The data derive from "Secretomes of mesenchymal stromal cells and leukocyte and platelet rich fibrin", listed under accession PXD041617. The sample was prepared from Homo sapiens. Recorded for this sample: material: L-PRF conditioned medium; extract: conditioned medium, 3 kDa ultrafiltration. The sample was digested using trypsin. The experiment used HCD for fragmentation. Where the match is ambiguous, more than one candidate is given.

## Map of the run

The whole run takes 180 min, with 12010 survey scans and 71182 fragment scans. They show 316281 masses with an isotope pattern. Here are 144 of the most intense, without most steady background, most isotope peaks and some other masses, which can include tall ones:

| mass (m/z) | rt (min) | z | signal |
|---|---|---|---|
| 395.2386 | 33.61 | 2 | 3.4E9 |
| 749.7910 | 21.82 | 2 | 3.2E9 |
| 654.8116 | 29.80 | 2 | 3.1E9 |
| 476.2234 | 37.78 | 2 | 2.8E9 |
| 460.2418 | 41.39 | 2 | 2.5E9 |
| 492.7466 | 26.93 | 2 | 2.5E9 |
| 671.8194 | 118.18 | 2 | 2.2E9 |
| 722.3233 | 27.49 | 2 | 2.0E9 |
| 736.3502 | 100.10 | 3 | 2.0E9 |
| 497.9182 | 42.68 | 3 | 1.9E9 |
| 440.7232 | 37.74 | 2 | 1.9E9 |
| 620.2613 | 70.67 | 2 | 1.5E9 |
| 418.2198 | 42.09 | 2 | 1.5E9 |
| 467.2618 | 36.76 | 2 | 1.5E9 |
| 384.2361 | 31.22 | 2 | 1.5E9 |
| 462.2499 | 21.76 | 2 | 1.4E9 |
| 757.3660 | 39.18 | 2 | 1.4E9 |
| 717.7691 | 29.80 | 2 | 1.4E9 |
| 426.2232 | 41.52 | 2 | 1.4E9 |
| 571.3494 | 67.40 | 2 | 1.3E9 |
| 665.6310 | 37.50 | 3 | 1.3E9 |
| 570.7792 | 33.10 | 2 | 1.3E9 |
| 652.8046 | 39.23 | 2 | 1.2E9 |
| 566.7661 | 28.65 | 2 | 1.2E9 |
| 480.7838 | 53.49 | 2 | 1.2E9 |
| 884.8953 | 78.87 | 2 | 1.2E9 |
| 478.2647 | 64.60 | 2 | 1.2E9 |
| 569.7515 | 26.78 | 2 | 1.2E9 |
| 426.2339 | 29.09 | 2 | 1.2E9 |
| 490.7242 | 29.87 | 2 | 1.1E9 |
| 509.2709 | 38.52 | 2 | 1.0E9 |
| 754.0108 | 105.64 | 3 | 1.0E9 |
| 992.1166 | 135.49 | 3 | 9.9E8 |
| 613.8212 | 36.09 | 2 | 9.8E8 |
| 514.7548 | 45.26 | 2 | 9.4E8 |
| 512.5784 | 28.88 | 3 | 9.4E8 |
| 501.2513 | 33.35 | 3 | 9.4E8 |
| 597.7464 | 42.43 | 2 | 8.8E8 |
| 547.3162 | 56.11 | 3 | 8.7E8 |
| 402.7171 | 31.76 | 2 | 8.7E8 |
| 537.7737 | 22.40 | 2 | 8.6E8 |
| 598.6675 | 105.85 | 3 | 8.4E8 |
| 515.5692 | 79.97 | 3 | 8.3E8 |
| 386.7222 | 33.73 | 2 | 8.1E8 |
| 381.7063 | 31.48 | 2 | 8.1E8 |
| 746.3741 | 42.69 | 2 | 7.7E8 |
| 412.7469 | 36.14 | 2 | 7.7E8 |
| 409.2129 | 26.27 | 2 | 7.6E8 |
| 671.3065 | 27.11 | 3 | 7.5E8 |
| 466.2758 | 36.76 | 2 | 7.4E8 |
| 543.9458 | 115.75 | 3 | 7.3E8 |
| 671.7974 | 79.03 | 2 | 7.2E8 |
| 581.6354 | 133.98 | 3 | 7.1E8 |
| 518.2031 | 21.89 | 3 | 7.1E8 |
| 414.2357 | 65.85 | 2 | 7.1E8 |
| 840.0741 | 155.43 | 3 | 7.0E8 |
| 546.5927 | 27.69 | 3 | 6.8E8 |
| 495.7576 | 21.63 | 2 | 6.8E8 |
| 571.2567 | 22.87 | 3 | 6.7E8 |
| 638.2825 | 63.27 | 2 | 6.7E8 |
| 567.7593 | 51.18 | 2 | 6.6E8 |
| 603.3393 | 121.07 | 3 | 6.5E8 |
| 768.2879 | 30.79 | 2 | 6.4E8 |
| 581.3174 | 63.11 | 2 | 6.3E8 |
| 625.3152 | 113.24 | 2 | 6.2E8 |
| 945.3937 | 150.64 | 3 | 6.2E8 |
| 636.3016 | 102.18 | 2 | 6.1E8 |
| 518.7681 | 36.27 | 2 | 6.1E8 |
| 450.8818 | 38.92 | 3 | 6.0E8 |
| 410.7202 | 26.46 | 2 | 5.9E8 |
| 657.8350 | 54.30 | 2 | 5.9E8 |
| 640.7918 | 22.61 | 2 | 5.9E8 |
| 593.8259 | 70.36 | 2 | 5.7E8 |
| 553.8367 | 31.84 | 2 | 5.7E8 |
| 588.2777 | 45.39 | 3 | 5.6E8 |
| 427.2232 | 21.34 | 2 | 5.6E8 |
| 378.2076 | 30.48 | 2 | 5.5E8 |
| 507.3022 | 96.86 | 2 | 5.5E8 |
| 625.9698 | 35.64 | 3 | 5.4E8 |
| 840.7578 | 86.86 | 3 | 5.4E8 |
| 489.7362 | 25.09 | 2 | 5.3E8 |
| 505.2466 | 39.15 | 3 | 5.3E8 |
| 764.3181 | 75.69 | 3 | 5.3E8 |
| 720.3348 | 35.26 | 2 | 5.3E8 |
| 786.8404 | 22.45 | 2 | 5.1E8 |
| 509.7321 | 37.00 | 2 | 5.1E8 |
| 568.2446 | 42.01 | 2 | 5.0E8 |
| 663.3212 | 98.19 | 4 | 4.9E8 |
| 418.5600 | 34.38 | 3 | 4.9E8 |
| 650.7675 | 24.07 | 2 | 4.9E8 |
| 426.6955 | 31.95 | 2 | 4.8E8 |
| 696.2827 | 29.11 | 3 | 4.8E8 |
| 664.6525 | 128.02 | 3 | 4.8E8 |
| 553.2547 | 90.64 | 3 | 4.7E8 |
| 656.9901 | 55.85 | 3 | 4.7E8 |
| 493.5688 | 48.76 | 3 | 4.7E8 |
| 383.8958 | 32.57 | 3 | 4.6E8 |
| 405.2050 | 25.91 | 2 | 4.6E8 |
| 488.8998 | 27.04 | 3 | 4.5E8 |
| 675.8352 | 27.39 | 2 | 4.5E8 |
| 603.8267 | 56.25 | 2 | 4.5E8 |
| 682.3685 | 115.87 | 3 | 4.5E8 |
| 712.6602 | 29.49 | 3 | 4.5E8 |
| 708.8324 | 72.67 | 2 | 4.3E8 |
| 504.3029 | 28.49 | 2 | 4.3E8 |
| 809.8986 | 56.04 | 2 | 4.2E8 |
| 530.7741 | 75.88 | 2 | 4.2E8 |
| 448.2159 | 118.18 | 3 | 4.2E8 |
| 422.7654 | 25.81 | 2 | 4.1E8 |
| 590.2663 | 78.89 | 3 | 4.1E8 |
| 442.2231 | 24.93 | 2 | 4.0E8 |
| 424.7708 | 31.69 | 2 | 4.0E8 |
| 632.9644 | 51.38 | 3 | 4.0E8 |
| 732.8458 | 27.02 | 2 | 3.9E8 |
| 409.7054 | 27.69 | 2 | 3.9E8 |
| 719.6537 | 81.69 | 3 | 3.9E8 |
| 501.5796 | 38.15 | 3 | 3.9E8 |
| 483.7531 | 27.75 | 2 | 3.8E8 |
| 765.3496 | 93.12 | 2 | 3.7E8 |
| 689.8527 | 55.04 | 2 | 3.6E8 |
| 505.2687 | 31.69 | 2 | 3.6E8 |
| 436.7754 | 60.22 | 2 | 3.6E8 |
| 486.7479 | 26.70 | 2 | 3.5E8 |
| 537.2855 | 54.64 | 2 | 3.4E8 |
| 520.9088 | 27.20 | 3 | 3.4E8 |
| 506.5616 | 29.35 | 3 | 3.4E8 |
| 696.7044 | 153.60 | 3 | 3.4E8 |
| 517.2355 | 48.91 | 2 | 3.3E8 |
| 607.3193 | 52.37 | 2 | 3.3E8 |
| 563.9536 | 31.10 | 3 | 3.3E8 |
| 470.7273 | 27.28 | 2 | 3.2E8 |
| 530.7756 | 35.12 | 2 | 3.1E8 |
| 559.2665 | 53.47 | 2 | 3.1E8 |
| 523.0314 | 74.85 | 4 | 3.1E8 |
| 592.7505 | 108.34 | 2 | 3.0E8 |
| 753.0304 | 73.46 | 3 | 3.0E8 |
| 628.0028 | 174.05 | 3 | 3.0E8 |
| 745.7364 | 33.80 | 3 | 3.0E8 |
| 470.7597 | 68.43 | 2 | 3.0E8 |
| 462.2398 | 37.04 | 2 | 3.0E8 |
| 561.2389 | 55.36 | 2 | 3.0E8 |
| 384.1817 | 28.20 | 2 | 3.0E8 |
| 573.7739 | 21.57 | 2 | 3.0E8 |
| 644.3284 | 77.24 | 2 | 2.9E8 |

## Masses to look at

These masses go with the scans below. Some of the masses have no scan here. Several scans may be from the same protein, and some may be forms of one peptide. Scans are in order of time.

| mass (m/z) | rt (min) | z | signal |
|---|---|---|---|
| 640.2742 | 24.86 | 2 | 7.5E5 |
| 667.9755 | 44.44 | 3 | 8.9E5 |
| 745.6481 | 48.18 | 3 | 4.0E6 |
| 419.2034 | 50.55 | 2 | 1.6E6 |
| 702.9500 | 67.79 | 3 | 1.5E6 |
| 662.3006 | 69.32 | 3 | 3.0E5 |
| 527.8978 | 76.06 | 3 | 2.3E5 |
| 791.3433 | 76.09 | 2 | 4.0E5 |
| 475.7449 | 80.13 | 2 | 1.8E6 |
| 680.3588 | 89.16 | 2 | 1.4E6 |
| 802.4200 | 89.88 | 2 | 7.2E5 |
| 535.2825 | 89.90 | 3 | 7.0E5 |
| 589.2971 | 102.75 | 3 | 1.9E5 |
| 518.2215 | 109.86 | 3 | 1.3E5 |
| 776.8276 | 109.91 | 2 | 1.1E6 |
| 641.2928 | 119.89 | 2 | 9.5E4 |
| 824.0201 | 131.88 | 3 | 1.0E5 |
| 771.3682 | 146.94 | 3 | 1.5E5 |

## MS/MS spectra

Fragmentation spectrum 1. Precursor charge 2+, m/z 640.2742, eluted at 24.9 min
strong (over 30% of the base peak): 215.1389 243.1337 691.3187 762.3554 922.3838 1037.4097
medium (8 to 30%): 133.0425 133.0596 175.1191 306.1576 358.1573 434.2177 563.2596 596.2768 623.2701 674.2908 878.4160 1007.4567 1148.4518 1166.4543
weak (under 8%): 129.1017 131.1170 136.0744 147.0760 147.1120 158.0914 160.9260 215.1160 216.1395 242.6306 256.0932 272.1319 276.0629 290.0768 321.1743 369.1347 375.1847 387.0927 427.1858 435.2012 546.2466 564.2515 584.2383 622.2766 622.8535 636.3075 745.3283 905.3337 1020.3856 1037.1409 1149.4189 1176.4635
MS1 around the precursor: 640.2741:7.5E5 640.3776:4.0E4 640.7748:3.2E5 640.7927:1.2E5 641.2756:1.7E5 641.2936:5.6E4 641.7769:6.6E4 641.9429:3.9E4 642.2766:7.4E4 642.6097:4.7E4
Interpretation: LEDC[+57.0215]AQEQMR (prob. 99%)
Protein: Fibrinogen-like protein 1 (FGL1, Q08830)
What each peak is: y8 (1037.4097), a2 (215.1389), y6 (762.3554), y5 (691.3187), y7 (922.3838), b2 (243.1337), y4 (563.2596), y9 (1166.4543), y3 (434.2177), y1 (175.1191), b3 (358.1573), imm. C(cam) (133.0425), y5-NH3 (674.2908), y2 (306.1576), y9-H2O (1148.4518), y8-NH3 (1020.3856), y6-NH3 (745.3283), internal-DC[+57.0215] (276.0629), y1-NH3 (158.0914), y9-NH3 (1149.4189)

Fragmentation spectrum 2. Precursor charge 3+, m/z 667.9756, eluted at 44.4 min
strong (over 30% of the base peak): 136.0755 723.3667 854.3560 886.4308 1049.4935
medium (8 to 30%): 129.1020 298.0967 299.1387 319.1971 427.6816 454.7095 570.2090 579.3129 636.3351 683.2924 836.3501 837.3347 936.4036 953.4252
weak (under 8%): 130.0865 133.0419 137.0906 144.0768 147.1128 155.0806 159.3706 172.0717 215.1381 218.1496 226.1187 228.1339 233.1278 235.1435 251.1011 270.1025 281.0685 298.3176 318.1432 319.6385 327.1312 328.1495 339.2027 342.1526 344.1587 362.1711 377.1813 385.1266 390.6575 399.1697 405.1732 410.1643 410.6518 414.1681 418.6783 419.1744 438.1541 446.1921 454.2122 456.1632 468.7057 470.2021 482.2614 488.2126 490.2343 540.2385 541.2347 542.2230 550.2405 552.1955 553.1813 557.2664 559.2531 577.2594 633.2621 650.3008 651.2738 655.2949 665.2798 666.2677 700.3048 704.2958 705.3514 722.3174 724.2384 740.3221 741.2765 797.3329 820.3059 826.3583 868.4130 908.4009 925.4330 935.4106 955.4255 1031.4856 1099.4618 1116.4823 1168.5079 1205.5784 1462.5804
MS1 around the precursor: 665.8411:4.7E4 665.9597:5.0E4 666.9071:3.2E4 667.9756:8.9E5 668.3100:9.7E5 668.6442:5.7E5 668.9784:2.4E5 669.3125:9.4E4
Interpretation: C[+57.0215]HSANLNGVYYSGPYTAK (prob. 99%)
Protein: Fibrinogen-like protein 1 (FGL1, Q08830)
What each peak is: imm. Y (136.0755), y7 (723.3667), b8 (854.3560), y9 (1049.4935), y8 (886.4308), y6 (636.3351), b9 (953.4252), b5 (570.2090), b8²⁺ (427.6816), b6 (683.2924), b2 (298.0967), internal-YY-CO (299.1387), y5 (579.3129), b9-NH3 (936.4036), y3 (319.1971), y1-H2O (129.1020), b8-NH3 (837.3347), b8-H2O (836.3501), b7 (797.3329), b10 (1116.4823), b3 (385.1266), b7²⁺ (399.1697), a9 (925.4330), b4 (456.1632), y7-H2O (705.3514), b5-NH3 (553.1813), y8-H2O (868.4130), a6 (655.2949), y1 (147.1128), y11 (1205.5784), b10-NH3 (1099.4618), internal-YY (327.1312), internal-GPY (318.1432), y2 (218.1496), b4-H2O (438.1541), internal-PYT (362.1711), internal-PYT-H2O (344.1587), b9-H2O (935.4106), internal-YSGP (405.1732), b6-H2O (665.2798), b6-NH3 (666.2677), internal-NG (172.0717), a8 (826.3583), b8-H2O²⁺ (418.6783), b7-NH3²⁺ (390.6575), internal-YS (251.1011), b6²⁺ (342.1526), a2 (270.1025), internal-NL (228.1339), y9-H2O (1031.4856), b9-NH3²⁺ (468.7057), b5-H2O (552.1955), internal-YYS (414.1681), internal-GP (155.0806), y1-NH3 (130.0865), y4 (482.2614), internal-NG-CO (144.0768), a1 (133.0419)

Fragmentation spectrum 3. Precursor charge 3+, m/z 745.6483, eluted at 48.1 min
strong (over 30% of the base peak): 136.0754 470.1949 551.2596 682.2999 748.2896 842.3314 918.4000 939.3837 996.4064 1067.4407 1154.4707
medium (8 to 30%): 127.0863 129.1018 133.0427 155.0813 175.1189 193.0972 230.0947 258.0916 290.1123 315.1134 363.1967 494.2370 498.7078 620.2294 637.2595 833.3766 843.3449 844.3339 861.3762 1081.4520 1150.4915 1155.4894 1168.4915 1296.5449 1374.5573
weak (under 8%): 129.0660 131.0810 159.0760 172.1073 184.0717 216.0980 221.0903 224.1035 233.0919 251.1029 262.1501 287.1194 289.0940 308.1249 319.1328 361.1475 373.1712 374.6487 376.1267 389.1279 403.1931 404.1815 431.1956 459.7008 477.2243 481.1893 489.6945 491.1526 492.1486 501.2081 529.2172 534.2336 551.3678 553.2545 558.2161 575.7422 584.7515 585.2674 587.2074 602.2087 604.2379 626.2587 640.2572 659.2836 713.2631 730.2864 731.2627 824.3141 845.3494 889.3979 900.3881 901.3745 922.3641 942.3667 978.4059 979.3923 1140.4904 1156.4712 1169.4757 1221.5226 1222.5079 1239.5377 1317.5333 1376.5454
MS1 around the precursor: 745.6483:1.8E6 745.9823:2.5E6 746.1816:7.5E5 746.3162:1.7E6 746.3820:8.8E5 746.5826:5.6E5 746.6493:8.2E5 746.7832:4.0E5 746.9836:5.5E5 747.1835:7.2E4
Interpretation: KEDSC[+57.0215]QLGYSAGPC[+57.0215]MGMTSR (prob. 99%)
Protein: Protein AMBP (AMBP, P02760)
What each peak is: y9 (996.4064), y8 (939.3837), imm. Y (136.0754), y5 (551.2596), y6 (682.2999), y8²⁺ (470.1949), y7 (842.3314), b8 (918.4000), y10 (1067.4407), b6 (748.2896), y11 (1154.4707), b7 (861.3762), internal-GPC[+57.0215] (315.1134), y9²⁺ (498.7078), imm. C(cam) (133.0427), b9 (1081.4520), internal-PC[+57.0215] (258.0916), internal-GYS-H2O (290.1123), y3 (363.1967), internal-GP-CO (127.0863), internal-GY-CO (193.0972), b12 (1296.5449), y4 (494.2370), y13 (1374.5573), internal-GP (155.0813), b5 (620.2294), y1 (175.1189), internal-PC[+57.0215]-CO (230.0947), a7 (833.3766), b10-H2O (1150.4915), b10 (1168.4915), b6²⁺ (374.6487), b11 (1239.5377), b8-NH3 (901.3745), y2 (262.1501), b8-H2O (900.3881), b8²⁺ (459.7008), y12 (1317.5333), b3 (373.1712), internal-GYS (308.1249), internal-SA-CO (131.0810), internal-YS (251.1029), internal-SA (159.0760), b10²⁺ (584.7515), b11-H2O (1221.5226), b6-NH3 (731.2627), internal-C[+57.0215]Q (289.0940), internal-YS-H2O (233.0919), b6-H2O (730.2864), b10-H2O²⁺ (575.7422), internal-SAG (216.0980), internal-DSC[+57.0215]Q (491.1526), a10 (1140.4904), b11-NH3 (1222.5079), y9-H2O²⁺ (489.6945), internal-GY (221.0903), y9-H2O (978.4059), y7-H2O (824.3141), y8-NH3 (922.3641), internal-AG (129.0660), b12-NH3²⁺ (640.2572), b7²⁺ (431.1956), internal-SC[+57.0215]Q (376.1267), internal-PC[+57.0215]M (389.1279)

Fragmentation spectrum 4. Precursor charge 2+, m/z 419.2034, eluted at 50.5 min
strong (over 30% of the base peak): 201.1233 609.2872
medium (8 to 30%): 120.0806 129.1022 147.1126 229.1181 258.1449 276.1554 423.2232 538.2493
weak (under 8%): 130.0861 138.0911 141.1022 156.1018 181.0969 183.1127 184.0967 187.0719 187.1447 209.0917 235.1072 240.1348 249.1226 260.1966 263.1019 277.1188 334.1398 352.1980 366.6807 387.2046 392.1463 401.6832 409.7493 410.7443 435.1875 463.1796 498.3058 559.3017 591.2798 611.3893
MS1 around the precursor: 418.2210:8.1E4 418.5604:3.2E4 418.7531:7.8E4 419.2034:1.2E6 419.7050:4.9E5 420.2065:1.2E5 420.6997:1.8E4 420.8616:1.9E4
Interpretation: DLADFEK (prob. 99%)
Protein: Fibrinogen-like protein 1 (FGL1, Q08830)
What each peak is: a2 (201.1233), y5 (609.2872), imm. F (120.0806), y3 (423.2232), y1 (147.1126), y4 (538.2493), y2-H2O (258.1449), y1-H2O (129.1022), b2 (229.1181), y2 (276.1554), internal-ADF (334.1398), y1-NH3 (130.0861), internal-FE (277.1188), internal-DF-CO (235.1072), internal-ADFE (463.1796), internal-DF (263.1019), internal-AD (187.0719), internal-FE-CO (249.1226), y5-H2O (591.2798), internal-DFE (392.1463)

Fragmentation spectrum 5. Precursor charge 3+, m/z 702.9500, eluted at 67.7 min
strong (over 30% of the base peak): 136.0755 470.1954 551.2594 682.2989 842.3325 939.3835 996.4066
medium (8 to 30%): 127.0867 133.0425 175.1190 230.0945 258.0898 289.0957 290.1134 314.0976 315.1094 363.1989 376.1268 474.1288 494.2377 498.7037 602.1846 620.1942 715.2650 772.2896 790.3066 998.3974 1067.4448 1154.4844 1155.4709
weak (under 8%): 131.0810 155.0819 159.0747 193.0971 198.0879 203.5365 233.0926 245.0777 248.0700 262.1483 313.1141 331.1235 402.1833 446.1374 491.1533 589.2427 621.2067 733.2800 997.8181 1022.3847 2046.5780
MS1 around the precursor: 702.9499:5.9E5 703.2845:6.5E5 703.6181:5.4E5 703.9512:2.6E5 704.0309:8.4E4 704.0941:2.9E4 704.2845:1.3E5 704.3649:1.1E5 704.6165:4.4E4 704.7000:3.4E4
Against scan 3, the neutral mass is about 128.09 Da lighter. Recurring here: scan 3's y6, y7, y8, y8²⁺, y9, y9²⁺, y10 and y11. Shifted by that mass: scan 3's b3 to 245.0777 (b2 here), b6 to 620.1942 (b5 here), b7 to 733.2800 (b6 here), b8 to 790.3066 (b7 here).
Interpretation: EDSC[+57.0215]QLGYSAGPC[+57.0215]MGMTSR (prob. 99%)
Protein: Protein AMBP (AMBP, P02760)
What each peak is: y5 (551.2594), y6 (682.2989), y8²⁺ (470.1954), y8 (939.3835), y9 (996.4066), y7 (842.3325), imm. Y (136.0755), internal-GPC[+57.0215] (315.1094), y9²⁺ (498.7037), imm. C(cam) (133.0425), internal-PC[+57.0215] (258.0898), y10 (1067.4448), y11 (1154.4844), b6-H2O (715.2650), internal-PC[+57.0215]-CO (230.0945), internal-C[+57.0215]Q (289.0957), b5-H2O (602.1846), internal-SC[+57.0215]Q (376.1268), y3 (363.1989), b4-H2O (474.1288), b7 (790.3066), y4 (494.2377), internal-GP-CO (127.0867), b3-H2O (314.0976), y1 (175.1190), b5 (620.1942), b7-H2O (772.2896), b6 (733.2800), y2 (262.1483), internal-SA-CO (131.0810), internal-GP (155.0819), b2 (245.0777), b9-H2O (1022.3847), internal-C[+57.0215]QL (402.1833), internal-SA (159.0747), internal-SC[+57.0215] (248.0700), internal-DSC[+57.0215]Q (491.1533)

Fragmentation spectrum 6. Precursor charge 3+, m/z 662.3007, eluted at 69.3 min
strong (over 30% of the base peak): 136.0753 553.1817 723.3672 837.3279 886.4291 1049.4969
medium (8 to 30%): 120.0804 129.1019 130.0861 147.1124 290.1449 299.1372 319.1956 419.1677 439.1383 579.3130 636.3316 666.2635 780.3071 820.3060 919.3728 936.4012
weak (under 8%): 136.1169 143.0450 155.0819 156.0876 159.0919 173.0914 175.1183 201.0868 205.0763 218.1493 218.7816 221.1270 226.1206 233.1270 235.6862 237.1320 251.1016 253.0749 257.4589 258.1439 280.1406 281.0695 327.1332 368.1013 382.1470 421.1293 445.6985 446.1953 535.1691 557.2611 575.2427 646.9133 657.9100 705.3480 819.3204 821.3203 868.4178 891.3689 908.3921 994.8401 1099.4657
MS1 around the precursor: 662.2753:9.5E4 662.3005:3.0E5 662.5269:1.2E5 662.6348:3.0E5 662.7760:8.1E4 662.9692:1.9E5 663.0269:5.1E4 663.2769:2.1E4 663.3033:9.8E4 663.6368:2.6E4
Relative to scan 2, this peptide measures about 17.02 Da lighter. Shared peaks include scan 2's y1, y2, y3, y5, y6, y7, y8 and y9. Shifted by that mass: that scan's b2 to 281.0695, b3 to 368.1013, b4 to 439.1383, b5 to 553.1817, b6 to 666.2635.
Interpretation: C[+39.9949]HSANLNGVYYSGPYTAK (prob. 75%)
Protein: Fibrinogen-like protein 1 (FGL1, Q08830), if the peptide is right
What each peak is: imm. Y (136.0753), y7 (723.3672), b8 (837.3279), b5 (553.1817), y9 (1049.4969), y8 (886.4291), b6 (666.2635), y1-H2O (129.1019), b8²⁺ (419.1677), y6 (636.3316), b9 (936.4012), y1 (147.1124), internal-YY-CO (299.1372), y1-NH3 (130.0861), y5 (579.3130), b8-NH3 (820.3060), b7 (780.3071), y3 (319.1956), b4 (439.1383), b9-NH3 (919.3728), b8-H2O (819.3204), b2 (281.0695), b3 (368.1013), internal-YY (327.1332), b10 (1099.4657), b4-H2O (421.1293), y2 (218.1493), a2 (253.0749), y8-H2O (868.4178), internal-YS (251.1016), y7-H2O (705.3480), internal-GP (155.0819), internal-TA (173.0914), b5-H2O (535.1691), b7-NH3²⁺ (382.1470)

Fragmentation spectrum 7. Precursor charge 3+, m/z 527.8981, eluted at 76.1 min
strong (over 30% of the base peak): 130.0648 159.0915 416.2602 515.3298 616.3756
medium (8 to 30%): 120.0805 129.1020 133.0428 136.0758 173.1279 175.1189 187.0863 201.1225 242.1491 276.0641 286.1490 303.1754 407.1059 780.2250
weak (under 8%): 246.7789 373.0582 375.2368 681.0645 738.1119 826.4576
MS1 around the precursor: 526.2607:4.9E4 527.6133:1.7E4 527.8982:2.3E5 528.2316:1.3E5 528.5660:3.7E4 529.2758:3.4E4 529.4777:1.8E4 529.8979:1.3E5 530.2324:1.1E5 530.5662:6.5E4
Interpretation: C[+57.0215]DMSDGGGWTVIQR (prob. 99%)
Protein: Fibrinogen-like protein 1 (FGL1, Q08830)
What each peak is: imm. W (159.0915), y5 (616.3756), y3 (416.2602), y4 (515.3298), y1 (175.1189), b2 (276.0641), internal-TV-CO (173.1279), y2 (303.1754), b3 (407.1059), a1 (133.0428), y2-NH3 (286.1490), b8 (780.2250), internal-IQ (242.1491), internal-TV (201.1225)

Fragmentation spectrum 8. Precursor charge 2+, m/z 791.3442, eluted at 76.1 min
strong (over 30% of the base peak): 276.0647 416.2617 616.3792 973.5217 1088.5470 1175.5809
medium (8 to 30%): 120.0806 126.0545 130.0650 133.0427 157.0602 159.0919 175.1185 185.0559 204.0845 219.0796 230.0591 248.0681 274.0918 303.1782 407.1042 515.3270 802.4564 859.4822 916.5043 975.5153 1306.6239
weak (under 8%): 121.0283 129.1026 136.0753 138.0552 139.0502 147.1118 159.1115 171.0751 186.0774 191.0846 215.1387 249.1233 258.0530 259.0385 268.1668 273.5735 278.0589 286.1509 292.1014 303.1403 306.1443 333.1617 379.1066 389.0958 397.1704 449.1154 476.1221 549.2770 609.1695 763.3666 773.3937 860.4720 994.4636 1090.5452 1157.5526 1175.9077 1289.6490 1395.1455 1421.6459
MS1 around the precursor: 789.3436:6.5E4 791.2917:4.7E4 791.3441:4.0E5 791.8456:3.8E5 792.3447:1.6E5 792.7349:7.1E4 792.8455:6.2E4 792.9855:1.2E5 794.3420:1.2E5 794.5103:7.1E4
Same neutral mass as scan 7, at another charge and at about the same time. The peaks in common include that scan's b2, b3, y1, y2, y3, y4 and y5.
Interpretation: C[+57.0215]DMSDGGGWTVIQR (prob. 99%)
Protein: Fibrinogen-like protein 1 (FGL1, Q08830)
What each peak is: b2 (276.0647), y9 (973.5217), y11 (1175.5809), y10 (1088.5470), y5 (616.3792), y3 (416.2617), b3 (407.1042), a1 (133.0427), y1 (175.1185), y2 (303.1782), y8 (916.5043), y12 (1306.6239), y7 (859.4822), a2 (248.0681), y4 (515.3270), imm. W (159.0919), y6 (802.4564), internal-MS (219.0796), y13 (1421.6459), b2-H2O (258.0530), b4-H2O (476.1221), a3 (379.1066), b3-H2O (389.0958), b5 (609.1695), y2-NH3 (286.1509), internal-MS-CO (191.0846)

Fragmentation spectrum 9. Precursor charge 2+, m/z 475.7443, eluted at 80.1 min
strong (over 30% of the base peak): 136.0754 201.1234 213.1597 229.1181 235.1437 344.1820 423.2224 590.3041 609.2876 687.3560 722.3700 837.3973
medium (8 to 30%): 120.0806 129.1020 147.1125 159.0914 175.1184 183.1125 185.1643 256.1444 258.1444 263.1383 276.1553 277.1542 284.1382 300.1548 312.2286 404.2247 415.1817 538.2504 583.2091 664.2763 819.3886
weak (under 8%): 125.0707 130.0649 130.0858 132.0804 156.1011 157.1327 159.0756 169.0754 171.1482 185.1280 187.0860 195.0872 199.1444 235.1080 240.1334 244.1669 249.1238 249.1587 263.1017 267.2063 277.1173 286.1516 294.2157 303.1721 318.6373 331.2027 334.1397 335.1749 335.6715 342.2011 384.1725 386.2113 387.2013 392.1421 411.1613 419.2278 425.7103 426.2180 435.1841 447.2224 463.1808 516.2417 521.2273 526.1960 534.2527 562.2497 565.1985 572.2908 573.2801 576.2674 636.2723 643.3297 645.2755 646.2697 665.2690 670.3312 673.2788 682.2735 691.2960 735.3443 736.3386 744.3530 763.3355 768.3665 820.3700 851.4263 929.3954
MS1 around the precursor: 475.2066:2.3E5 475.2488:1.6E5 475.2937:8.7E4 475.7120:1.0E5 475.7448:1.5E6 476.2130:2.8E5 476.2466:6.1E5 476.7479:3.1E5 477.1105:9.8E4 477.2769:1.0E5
Relative to scan 4, the neutral mass is about 113.08 Da heavier. Shared peaks include that scan's y1, y2, y3, y4 and y5. Moved by the same mass: scan 4's b2 to 342.2011 (b3 here).
Interpretation: IDLADFEK (prob. 99%)
Protein: Fibrinogen-like protein 1 (FGL1, Q08830)
What each peak is: y7 (837.3973), y6 (722.3700), y5 (609.2876), b2 (229.1181), a2 (201.1234), y3 (423.2224), y4 (538.2504), internal-DLA (300.1548), internal-DLAD (415.1817), imm. F (120.0806), y1 (147.1125), y2 (276.1553), y2-H2O (258.1444), y1-H2O (129.1020), y7-H2O (819.3886), internal-DFE (392.1421), internal-ADF (334.1397), y1-NH3 (130.0858), internal-ADFE (463.1808), y7-NH3 (820.3700), internal-LADF (447.2224), b3 (342.2011), y4-NH3 (521.2273)

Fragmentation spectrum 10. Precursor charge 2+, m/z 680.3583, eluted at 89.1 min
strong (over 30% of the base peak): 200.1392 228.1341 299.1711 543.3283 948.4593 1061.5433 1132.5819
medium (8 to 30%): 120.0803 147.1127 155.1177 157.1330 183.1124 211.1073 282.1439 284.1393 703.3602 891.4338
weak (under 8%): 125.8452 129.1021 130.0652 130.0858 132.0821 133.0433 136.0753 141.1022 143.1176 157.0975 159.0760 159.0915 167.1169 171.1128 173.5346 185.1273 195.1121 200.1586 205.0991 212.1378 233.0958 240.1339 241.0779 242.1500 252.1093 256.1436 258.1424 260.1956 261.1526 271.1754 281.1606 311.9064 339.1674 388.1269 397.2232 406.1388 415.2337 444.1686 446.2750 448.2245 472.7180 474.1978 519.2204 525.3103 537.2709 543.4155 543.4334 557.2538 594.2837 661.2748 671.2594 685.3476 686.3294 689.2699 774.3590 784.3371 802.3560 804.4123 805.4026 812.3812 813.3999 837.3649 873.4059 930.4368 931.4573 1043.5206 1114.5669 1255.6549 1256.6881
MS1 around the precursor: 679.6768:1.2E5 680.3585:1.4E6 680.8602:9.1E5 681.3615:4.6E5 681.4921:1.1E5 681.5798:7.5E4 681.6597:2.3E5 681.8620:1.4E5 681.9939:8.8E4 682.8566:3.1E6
Interpretation: NLAIGSTC[+57.0215]PWLK (prob. 99%)
Protein: Protein AMBP (AMBP, P02760)
What each peak is: b2 (228.1341), a2 (200.1392), y8 (948.4593), b3 (299.1711), y4 (543.3283), y9 (1061.5433), y10 (1132.5819), y5 (703.3602), b3-NH3 (282.1439), internal-PW (284.1393), y7 (891.4338), internal-LA-CO (157.1330), b2-NH3 (211.1073), y1 (147.1127), internal-PWL (397.2232), y6 (804.4123), b3-H2O (281.1606), y1-H2O (129.1021), y2 (260.1956), internal-IGS-H2O (240.1339), internal-PW-CO (256.1436), imm. W (159.0915), internal-LA (185.1273), a3 (271.1754), internal-C[+57.0215]PW (444.1686), y1-NH3 (130.0858), y3 (446.2750), internal-C[+57.0215]PWL (557.2538), internal-IG-CO (143.1176), y10-H2O (1114.5669), internal-GSTC[+57.0215] (406.1388), y5-NH3 (686.3294), internal-IGS (258.1424), internal-IG (171.1128), imm. C(cam) (133.0433), internal-AIG (242.1500)

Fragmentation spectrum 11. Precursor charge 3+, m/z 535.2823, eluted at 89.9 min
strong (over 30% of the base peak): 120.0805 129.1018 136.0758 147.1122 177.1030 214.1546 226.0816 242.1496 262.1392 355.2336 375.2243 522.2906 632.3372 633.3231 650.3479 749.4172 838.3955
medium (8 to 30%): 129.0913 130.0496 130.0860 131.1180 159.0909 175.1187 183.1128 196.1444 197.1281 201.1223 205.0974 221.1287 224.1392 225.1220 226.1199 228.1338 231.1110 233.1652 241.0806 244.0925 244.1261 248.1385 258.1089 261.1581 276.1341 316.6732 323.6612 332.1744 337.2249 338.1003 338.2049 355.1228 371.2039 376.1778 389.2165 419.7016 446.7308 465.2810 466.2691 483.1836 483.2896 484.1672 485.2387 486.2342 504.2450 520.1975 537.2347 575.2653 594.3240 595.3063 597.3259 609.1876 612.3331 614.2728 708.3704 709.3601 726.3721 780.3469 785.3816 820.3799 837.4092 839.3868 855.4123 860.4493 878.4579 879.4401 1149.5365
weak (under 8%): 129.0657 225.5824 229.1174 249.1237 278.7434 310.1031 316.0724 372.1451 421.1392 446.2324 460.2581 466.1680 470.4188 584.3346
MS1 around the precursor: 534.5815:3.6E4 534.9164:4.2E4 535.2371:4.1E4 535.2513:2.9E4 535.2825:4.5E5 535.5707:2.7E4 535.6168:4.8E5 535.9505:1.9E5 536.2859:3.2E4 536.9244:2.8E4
Interpretation: QLLQENEVQFLDK (prob. 99%)
Protein: Fibrinogen-like protein 1 (FGL1, Q08830)
What each peak is: y5-NH3 (633.3231), y2 (262.1392), y5 (650.3479), y4 (522.2906), imm. F (120.0805), y3 (375.2243), y6 (749.4172), b2 (242.1496), y1 (147.1122), b3 (355.2336), y1-H2O (129.1018), a2 (214.1546), b7-NH3 (838.3955), y5-H2O (632.3372), internal-EN-H2O (226.0816), b4-H2O (465.2810), b4-NH3 (466.2691), b4 (483.2896), internal-VQ (228.1338), y1-NH3 (130.0860), b3-H2O (337.2249), b7-H2O (837.4092), b5 (612.3331), b2-H2O (224.1392), b3-NH3 (338.2049), b5-NH3 (595.3063), internal-EN (244.0925), internal-QF (276.1341), b6-H2O (708.3704), internal-EVQF (504.2450), b5-H2O (594.3240), b7 (855.4123), b2-NH3 (225.1220), y7 (878.4579), b6 (726.3721), internal-QFL (389.2165), internal-FL-CO (233.1652), internal-QF-CO (248.1385), internal-QE (258.1089), y7-H2O (860.4493), y5-H2O²⁺ (316.6732), y2-H2O (244.1261), internal-EV-CO (201.1223), internal-FL (261.1581), a5 (584.3346), internal-EV (229.1174)

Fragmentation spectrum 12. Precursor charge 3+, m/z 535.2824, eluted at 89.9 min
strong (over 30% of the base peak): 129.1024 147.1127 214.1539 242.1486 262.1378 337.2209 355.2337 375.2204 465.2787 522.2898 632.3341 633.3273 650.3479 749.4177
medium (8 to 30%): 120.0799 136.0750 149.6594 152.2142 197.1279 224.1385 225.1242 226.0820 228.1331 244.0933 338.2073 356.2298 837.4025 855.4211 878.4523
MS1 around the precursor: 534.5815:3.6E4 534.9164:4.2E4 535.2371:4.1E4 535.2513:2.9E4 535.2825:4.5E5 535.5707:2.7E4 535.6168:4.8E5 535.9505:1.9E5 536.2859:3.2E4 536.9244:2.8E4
The same precursor as scan 11 and at about the same time. Recurring here: scan 11's b7, y1, y2, y3, y4, y5, y6 and y7.
Interpretation: QLLQENEVQFLDK (prob. 99%)
Protein: Fibrinogen-like protein 1 (FGL1, Q08830)
What each peak is: y5-NH3 (633.3273), y5 (650.3479), y2 (262.1378), y4 (522.2898), b2 (242.1486), y6 (749.4177), y3 (375.2204), b4-H2O (465.2787), a2 (214.1539), y1 (147.1127), b3 (355.2337), y1-H2O (129.1024), y5-H2O (632.3341), b3-H2O (337.2209), b3-NH3 (338.2073), internal-VQ (228.1331), internal-EN (244.0933), b7-H2O (837.4025), y7 (878.4523), imm. F (120.0799), internal-EN-H2O (226.0820), b2-NH3 (225.1242), b7 (855.4211), b2-H2O (224.1385)

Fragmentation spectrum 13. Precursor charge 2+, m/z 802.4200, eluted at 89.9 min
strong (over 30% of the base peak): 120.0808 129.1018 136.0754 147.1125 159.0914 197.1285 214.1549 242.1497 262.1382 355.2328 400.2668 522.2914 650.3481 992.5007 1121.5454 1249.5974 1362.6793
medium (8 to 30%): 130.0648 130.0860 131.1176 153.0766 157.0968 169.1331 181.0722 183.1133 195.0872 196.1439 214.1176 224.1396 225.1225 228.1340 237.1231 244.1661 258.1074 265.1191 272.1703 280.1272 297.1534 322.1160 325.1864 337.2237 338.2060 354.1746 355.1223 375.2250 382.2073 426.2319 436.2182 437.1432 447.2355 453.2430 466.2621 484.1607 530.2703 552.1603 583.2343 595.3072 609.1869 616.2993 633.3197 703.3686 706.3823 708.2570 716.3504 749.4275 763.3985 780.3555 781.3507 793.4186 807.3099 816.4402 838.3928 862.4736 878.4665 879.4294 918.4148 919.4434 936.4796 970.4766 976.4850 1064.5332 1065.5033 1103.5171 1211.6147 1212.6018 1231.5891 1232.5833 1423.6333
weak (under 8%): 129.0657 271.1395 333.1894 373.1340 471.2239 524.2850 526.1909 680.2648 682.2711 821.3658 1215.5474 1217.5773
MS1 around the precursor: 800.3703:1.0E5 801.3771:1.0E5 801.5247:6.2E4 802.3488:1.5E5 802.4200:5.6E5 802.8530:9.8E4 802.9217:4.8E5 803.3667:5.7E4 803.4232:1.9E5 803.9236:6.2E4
Same neutral mass as scan 12, at another charge and at about the same time. The peaks in common include scan 12's b3, y1, y2, y3, y4, y5, y6 and y7.
Interpretation: QLLQENEVQFLDK (prob. 99%)
Protein: Fibrinogen-like protein 1 (FGL1, Q08830)
What each peak is: a2 (214.1549), b2 (242.1497), y9 (1121.5454), imm. F (120.0808), y5 (650.3481), y4 (522.2914), y1-H2O (129.1018), y2 (262.1382), b3 (355.2328), y11 (1362.6793), y8 (992.5007), y10 (1249.5974), y1 (147.1125), y10-NH3 (1232.5833), b2-H2O (224.1396), y3 (375.2250), y6 (749.4275), p-H2O²⁺ (793.4186), y5-NH3 (633.3197), b3-NH3 (338.2060), y1-NH3 (130.0860), b7-NH3 (838.3928), y7 (878.4665), b2-NH3 (225.1225), b9-H2O (1064.5332), b5-NH3 (595.3072), internal-QE (258.1074), b10-NH3 (1212.6018), y10-H2O²⁺ (616.2993), internal-ENE-H2O (355.1223), b8-H2O (936.4796), b3-H2O (337.2237), y10-H2O (1231.5891), b10-H2O (1211.6147), b4-NH3 (466.2621), internal-VQ (228.1340), internal-ENE (373.1340)

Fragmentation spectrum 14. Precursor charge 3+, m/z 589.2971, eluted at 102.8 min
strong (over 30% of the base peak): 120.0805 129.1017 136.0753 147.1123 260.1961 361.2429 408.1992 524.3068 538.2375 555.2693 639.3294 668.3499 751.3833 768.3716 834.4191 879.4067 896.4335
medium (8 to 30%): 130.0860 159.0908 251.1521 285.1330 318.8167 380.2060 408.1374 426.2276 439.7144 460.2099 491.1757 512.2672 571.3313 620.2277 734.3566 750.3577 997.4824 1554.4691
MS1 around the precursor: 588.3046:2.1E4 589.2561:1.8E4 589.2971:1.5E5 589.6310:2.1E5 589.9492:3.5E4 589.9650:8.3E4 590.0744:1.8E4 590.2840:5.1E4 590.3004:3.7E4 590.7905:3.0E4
Interpretation: [+43.0058]-NLHFLTTQEDYTLK (prob. 80%)
Protein: Fibrinogen-like protein 1 (FGL1, Q08830), if the peptide is right
What each peak is: b4 (555.2693), b5 (668.3499), b3 (408.1992), y6 (768.3716), y1-H2O (129.1017), imm. Y (136.0753), y1 (147.1123), b6-H2O (751.3833), imm. F (120.0805), y5 (639.3294), y7-NH3 (879.4067), y3 (361.2429), y2 (260.1961), y4 (524.3068), y7 (896.4335), b4-NH3 (538.2375), y1-NH3 (130.0860), y8 (997.4824), y7-H2O²⁺ (439.7144), internal-HF (285.1330), y6-H2O (750.3577), a3 (380.2060), internal-LH (251.1521), internal-EDY (408.1374)

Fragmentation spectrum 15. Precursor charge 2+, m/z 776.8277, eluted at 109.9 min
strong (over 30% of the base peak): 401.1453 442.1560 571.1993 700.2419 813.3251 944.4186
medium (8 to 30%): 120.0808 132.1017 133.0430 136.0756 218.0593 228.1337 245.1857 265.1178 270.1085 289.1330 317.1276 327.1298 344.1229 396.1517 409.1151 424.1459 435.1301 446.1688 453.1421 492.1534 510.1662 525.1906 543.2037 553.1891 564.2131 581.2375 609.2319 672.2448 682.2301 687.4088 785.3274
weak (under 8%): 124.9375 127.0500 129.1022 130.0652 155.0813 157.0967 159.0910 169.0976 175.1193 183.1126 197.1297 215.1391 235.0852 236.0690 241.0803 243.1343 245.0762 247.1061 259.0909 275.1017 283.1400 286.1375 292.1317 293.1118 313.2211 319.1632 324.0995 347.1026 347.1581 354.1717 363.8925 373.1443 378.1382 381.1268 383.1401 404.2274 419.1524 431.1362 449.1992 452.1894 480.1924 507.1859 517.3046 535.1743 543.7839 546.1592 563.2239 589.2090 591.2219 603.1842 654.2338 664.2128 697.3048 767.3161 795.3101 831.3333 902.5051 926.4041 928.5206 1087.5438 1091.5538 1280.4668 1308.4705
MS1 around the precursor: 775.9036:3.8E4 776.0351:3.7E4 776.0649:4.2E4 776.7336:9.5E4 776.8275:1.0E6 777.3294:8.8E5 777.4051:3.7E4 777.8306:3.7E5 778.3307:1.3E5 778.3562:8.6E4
Interpretation: EYC[+57.0215]GVPGDGDEELL (prob. 90%)
Protein: Protein AMBP (AMBP, P02760)
What each peak is: y9 (944.4186), internal-PGDGD (442.1560), internal-PGDGDE (571.1993), a5 (581.2375), b3-H2O (435.1301), imm. C(cam) (133.0430), internal-C[+57.0215]GV (317.1276), b4 (510.1662), b5 (609.2319), b4-H2O (492.1534), y2 (245.1857), a2 (265.1178), internal-PGD (270.1085), y1 (132.1017), b3 (453.1421), imm. Y (136.0756), internal-PGDG (327.1298), b2-H2O (275.1017), y9-H2O (926.4041), b2 (293.1118), a12 (1280.4668), b12 (1308.4705), b5-H2O (591.2219), internal-YC[+57.0215]GV (480.1924)

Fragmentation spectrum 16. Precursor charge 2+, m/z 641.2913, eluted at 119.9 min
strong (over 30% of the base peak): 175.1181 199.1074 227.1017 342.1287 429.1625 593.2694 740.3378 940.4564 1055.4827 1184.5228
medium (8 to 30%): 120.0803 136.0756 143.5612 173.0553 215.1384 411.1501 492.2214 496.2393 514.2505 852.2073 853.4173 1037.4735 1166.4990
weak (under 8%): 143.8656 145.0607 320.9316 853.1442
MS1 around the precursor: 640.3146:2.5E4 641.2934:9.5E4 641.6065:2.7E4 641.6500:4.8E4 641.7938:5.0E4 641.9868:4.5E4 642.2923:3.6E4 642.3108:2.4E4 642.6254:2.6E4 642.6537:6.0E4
Interpretation: PEDSIFTMADR (prob. 99%)
Protein: Protein AMBP (AMBP, P02760)
What each peak is: y6 (740.3378), y9 (1055.4827), a2 (199.1074), y10 (1184.5228), y8 (940.4564), b3 (342.1287), y1 (175.1181), b2 (227.1017), b4 (429.1625), y5 (593.2694), y7 (853.4173), b4-H2O (411.1501), imm. F (120.0803), y4 (492.2214), y9-H2O (1037.4735), y10-H2O (1166.4990)

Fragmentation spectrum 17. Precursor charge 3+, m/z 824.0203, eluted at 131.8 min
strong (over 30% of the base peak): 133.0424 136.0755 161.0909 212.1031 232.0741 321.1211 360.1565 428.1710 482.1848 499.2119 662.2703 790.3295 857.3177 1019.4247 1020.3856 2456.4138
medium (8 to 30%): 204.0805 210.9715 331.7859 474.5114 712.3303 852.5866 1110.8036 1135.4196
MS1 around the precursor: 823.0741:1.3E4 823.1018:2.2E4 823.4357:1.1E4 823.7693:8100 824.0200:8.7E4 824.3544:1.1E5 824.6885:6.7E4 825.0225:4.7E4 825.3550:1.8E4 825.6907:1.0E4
Interpretation: NPTDAYQLNYDMHNPFDIC[+57.0215]AA (prob. 90%)
Protein: Coatomer subunit alpha (COPA, P53621)
What each peak is: imm. C(cam) (133.0424), y2 (161.0909), y3 (321.1211), internal-C[+57.0215]A (232.0741), b7 (790.3295), imm. Y (136.0755), b5-NH3 (482.1848), b6 (662.2703), b4 (428.1710), b2 (212.1031), b5 (499.2119), internal-C[+57.0215]A-CO (204.0805)

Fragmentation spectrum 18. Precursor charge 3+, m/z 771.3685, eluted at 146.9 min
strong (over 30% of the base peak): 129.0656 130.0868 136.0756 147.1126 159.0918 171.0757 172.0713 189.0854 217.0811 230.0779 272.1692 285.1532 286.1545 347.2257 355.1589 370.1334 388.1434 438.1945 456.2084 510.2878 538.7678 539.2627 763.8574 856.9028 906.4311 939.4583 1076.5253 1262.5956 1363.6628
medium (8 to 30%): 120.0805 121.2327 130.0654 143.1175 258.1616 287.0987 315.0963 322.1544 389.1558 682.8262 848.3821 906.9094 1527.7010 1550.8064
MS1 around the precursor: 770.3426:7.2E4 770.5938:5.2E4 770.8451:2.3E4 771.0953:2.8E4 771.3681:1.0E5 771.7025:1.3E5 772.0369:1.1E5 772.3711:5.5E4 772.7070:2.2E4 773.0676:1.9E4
Interpretation: TDNGIVWYTWHGWWYSLK (prob. 99%)
Protein: Fibrinogen-like protein 1 (FGL1, Q08830)
What each peak is: imm. W (159.0918), y7 (939.4583), b2 (217.0811), b4 (388.1434), y8 (1076.5253), internal-VW (286.1545), y8²⁺ (538.7678), y3 (347.2257), y13²⁺ (906.4311), y1 (147.1126), a2 (189.0854), y12²⁺ (856.9028), imm. Y (136.0756), y9 (1262.5956), y4 (510.2878), internal-NGI (285.1532), y11²⁺ (763.8574), internal-NG (172.0713), y10 (1363.6628), b4-H2O (370.1334), y1-NH3 (130.0868), internal-DNG (287.0987), y12-NH3²⁺ (848.3821)

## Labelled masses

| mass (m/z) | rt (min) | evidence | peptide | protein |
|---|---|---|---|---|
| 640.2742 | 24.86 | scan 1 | LEDC[+57.0215]AQEQMR | FGL1 |
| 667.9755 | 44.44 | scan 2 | C[+57.0215]HSANLNGVYYSGPYTAK | FGL1 |
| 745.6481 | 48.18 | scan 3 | KEDSC[+57.0215]QLGYSAGPC[+57.0215]MGMTSR | AMBP |
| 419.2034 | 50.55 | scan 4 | DLADFEK | FGL1 |
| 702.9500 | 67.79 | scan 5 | EDSC[+57.0215]QLGYSAGPC[+57.0215]MGMTSR | AMBP |
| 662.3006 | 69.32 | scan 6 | C[+39.9949]HSANLNGVYYSGPYTAK (uncertain) | FGL1, if the peptide is right |
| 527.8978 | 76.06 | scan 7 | C[+57.0215]DMSDGGGWTVIQR | FGL1 |
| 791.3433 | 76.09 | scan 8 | C[+57.0215]DMSDGGGWTVIQR | FGL1 |
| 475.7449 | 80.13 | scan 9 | IDLADFEK | FGL1 |
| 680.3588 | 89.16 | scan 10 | NLAIGSTC[+57.0215]PWLK | AMBP |
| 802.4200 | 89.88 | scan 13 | QLLQENEVQFLDK | FGL1 |
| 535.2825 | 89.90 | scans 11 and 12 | QLLQENEVQFLDK | FGL1 |
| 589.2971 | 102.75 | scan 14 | [+43.0058]-NLHFLTTQEDYTLK (uncertain) | FGL1, if the peptide is right |
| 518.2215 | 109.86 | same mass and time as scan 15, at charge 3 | EYC[+57.0215]GVPGDGDEELL | AMBP |
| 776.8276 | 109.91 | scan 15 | EYC[+57.0215]GVPGDGDEELL | AMBP |
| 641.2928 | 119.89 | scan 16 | PEDSIFTMADR | AMBP |
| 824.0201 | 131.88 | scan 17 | NPTDAYQLNYDMHNPFDIC[+57.0215]AA | COPA |
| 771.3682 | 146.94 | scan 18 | TDNGIVWYTWHGWWYSLK | FGL1 |

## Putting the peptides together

- Scans 1, 2, 4, 7, 8, 9, 11, 12, 13 and 18: 7 peptides of Fibrinogen-like protein 1 (FGL1, Q08830). These scans cover residues 23-32, 53-65, 112-125, 174-181 and 261-296 of its 312 residues. Scans 6 and 14 may belong here too.
- Scans 3, 5, 10, 15 and 16: 5 peptides of Protein AMBP (AMBP, P02760). These scans cover residues 46-57, 175-185, 227-246 and 335-348 of its 352 residues.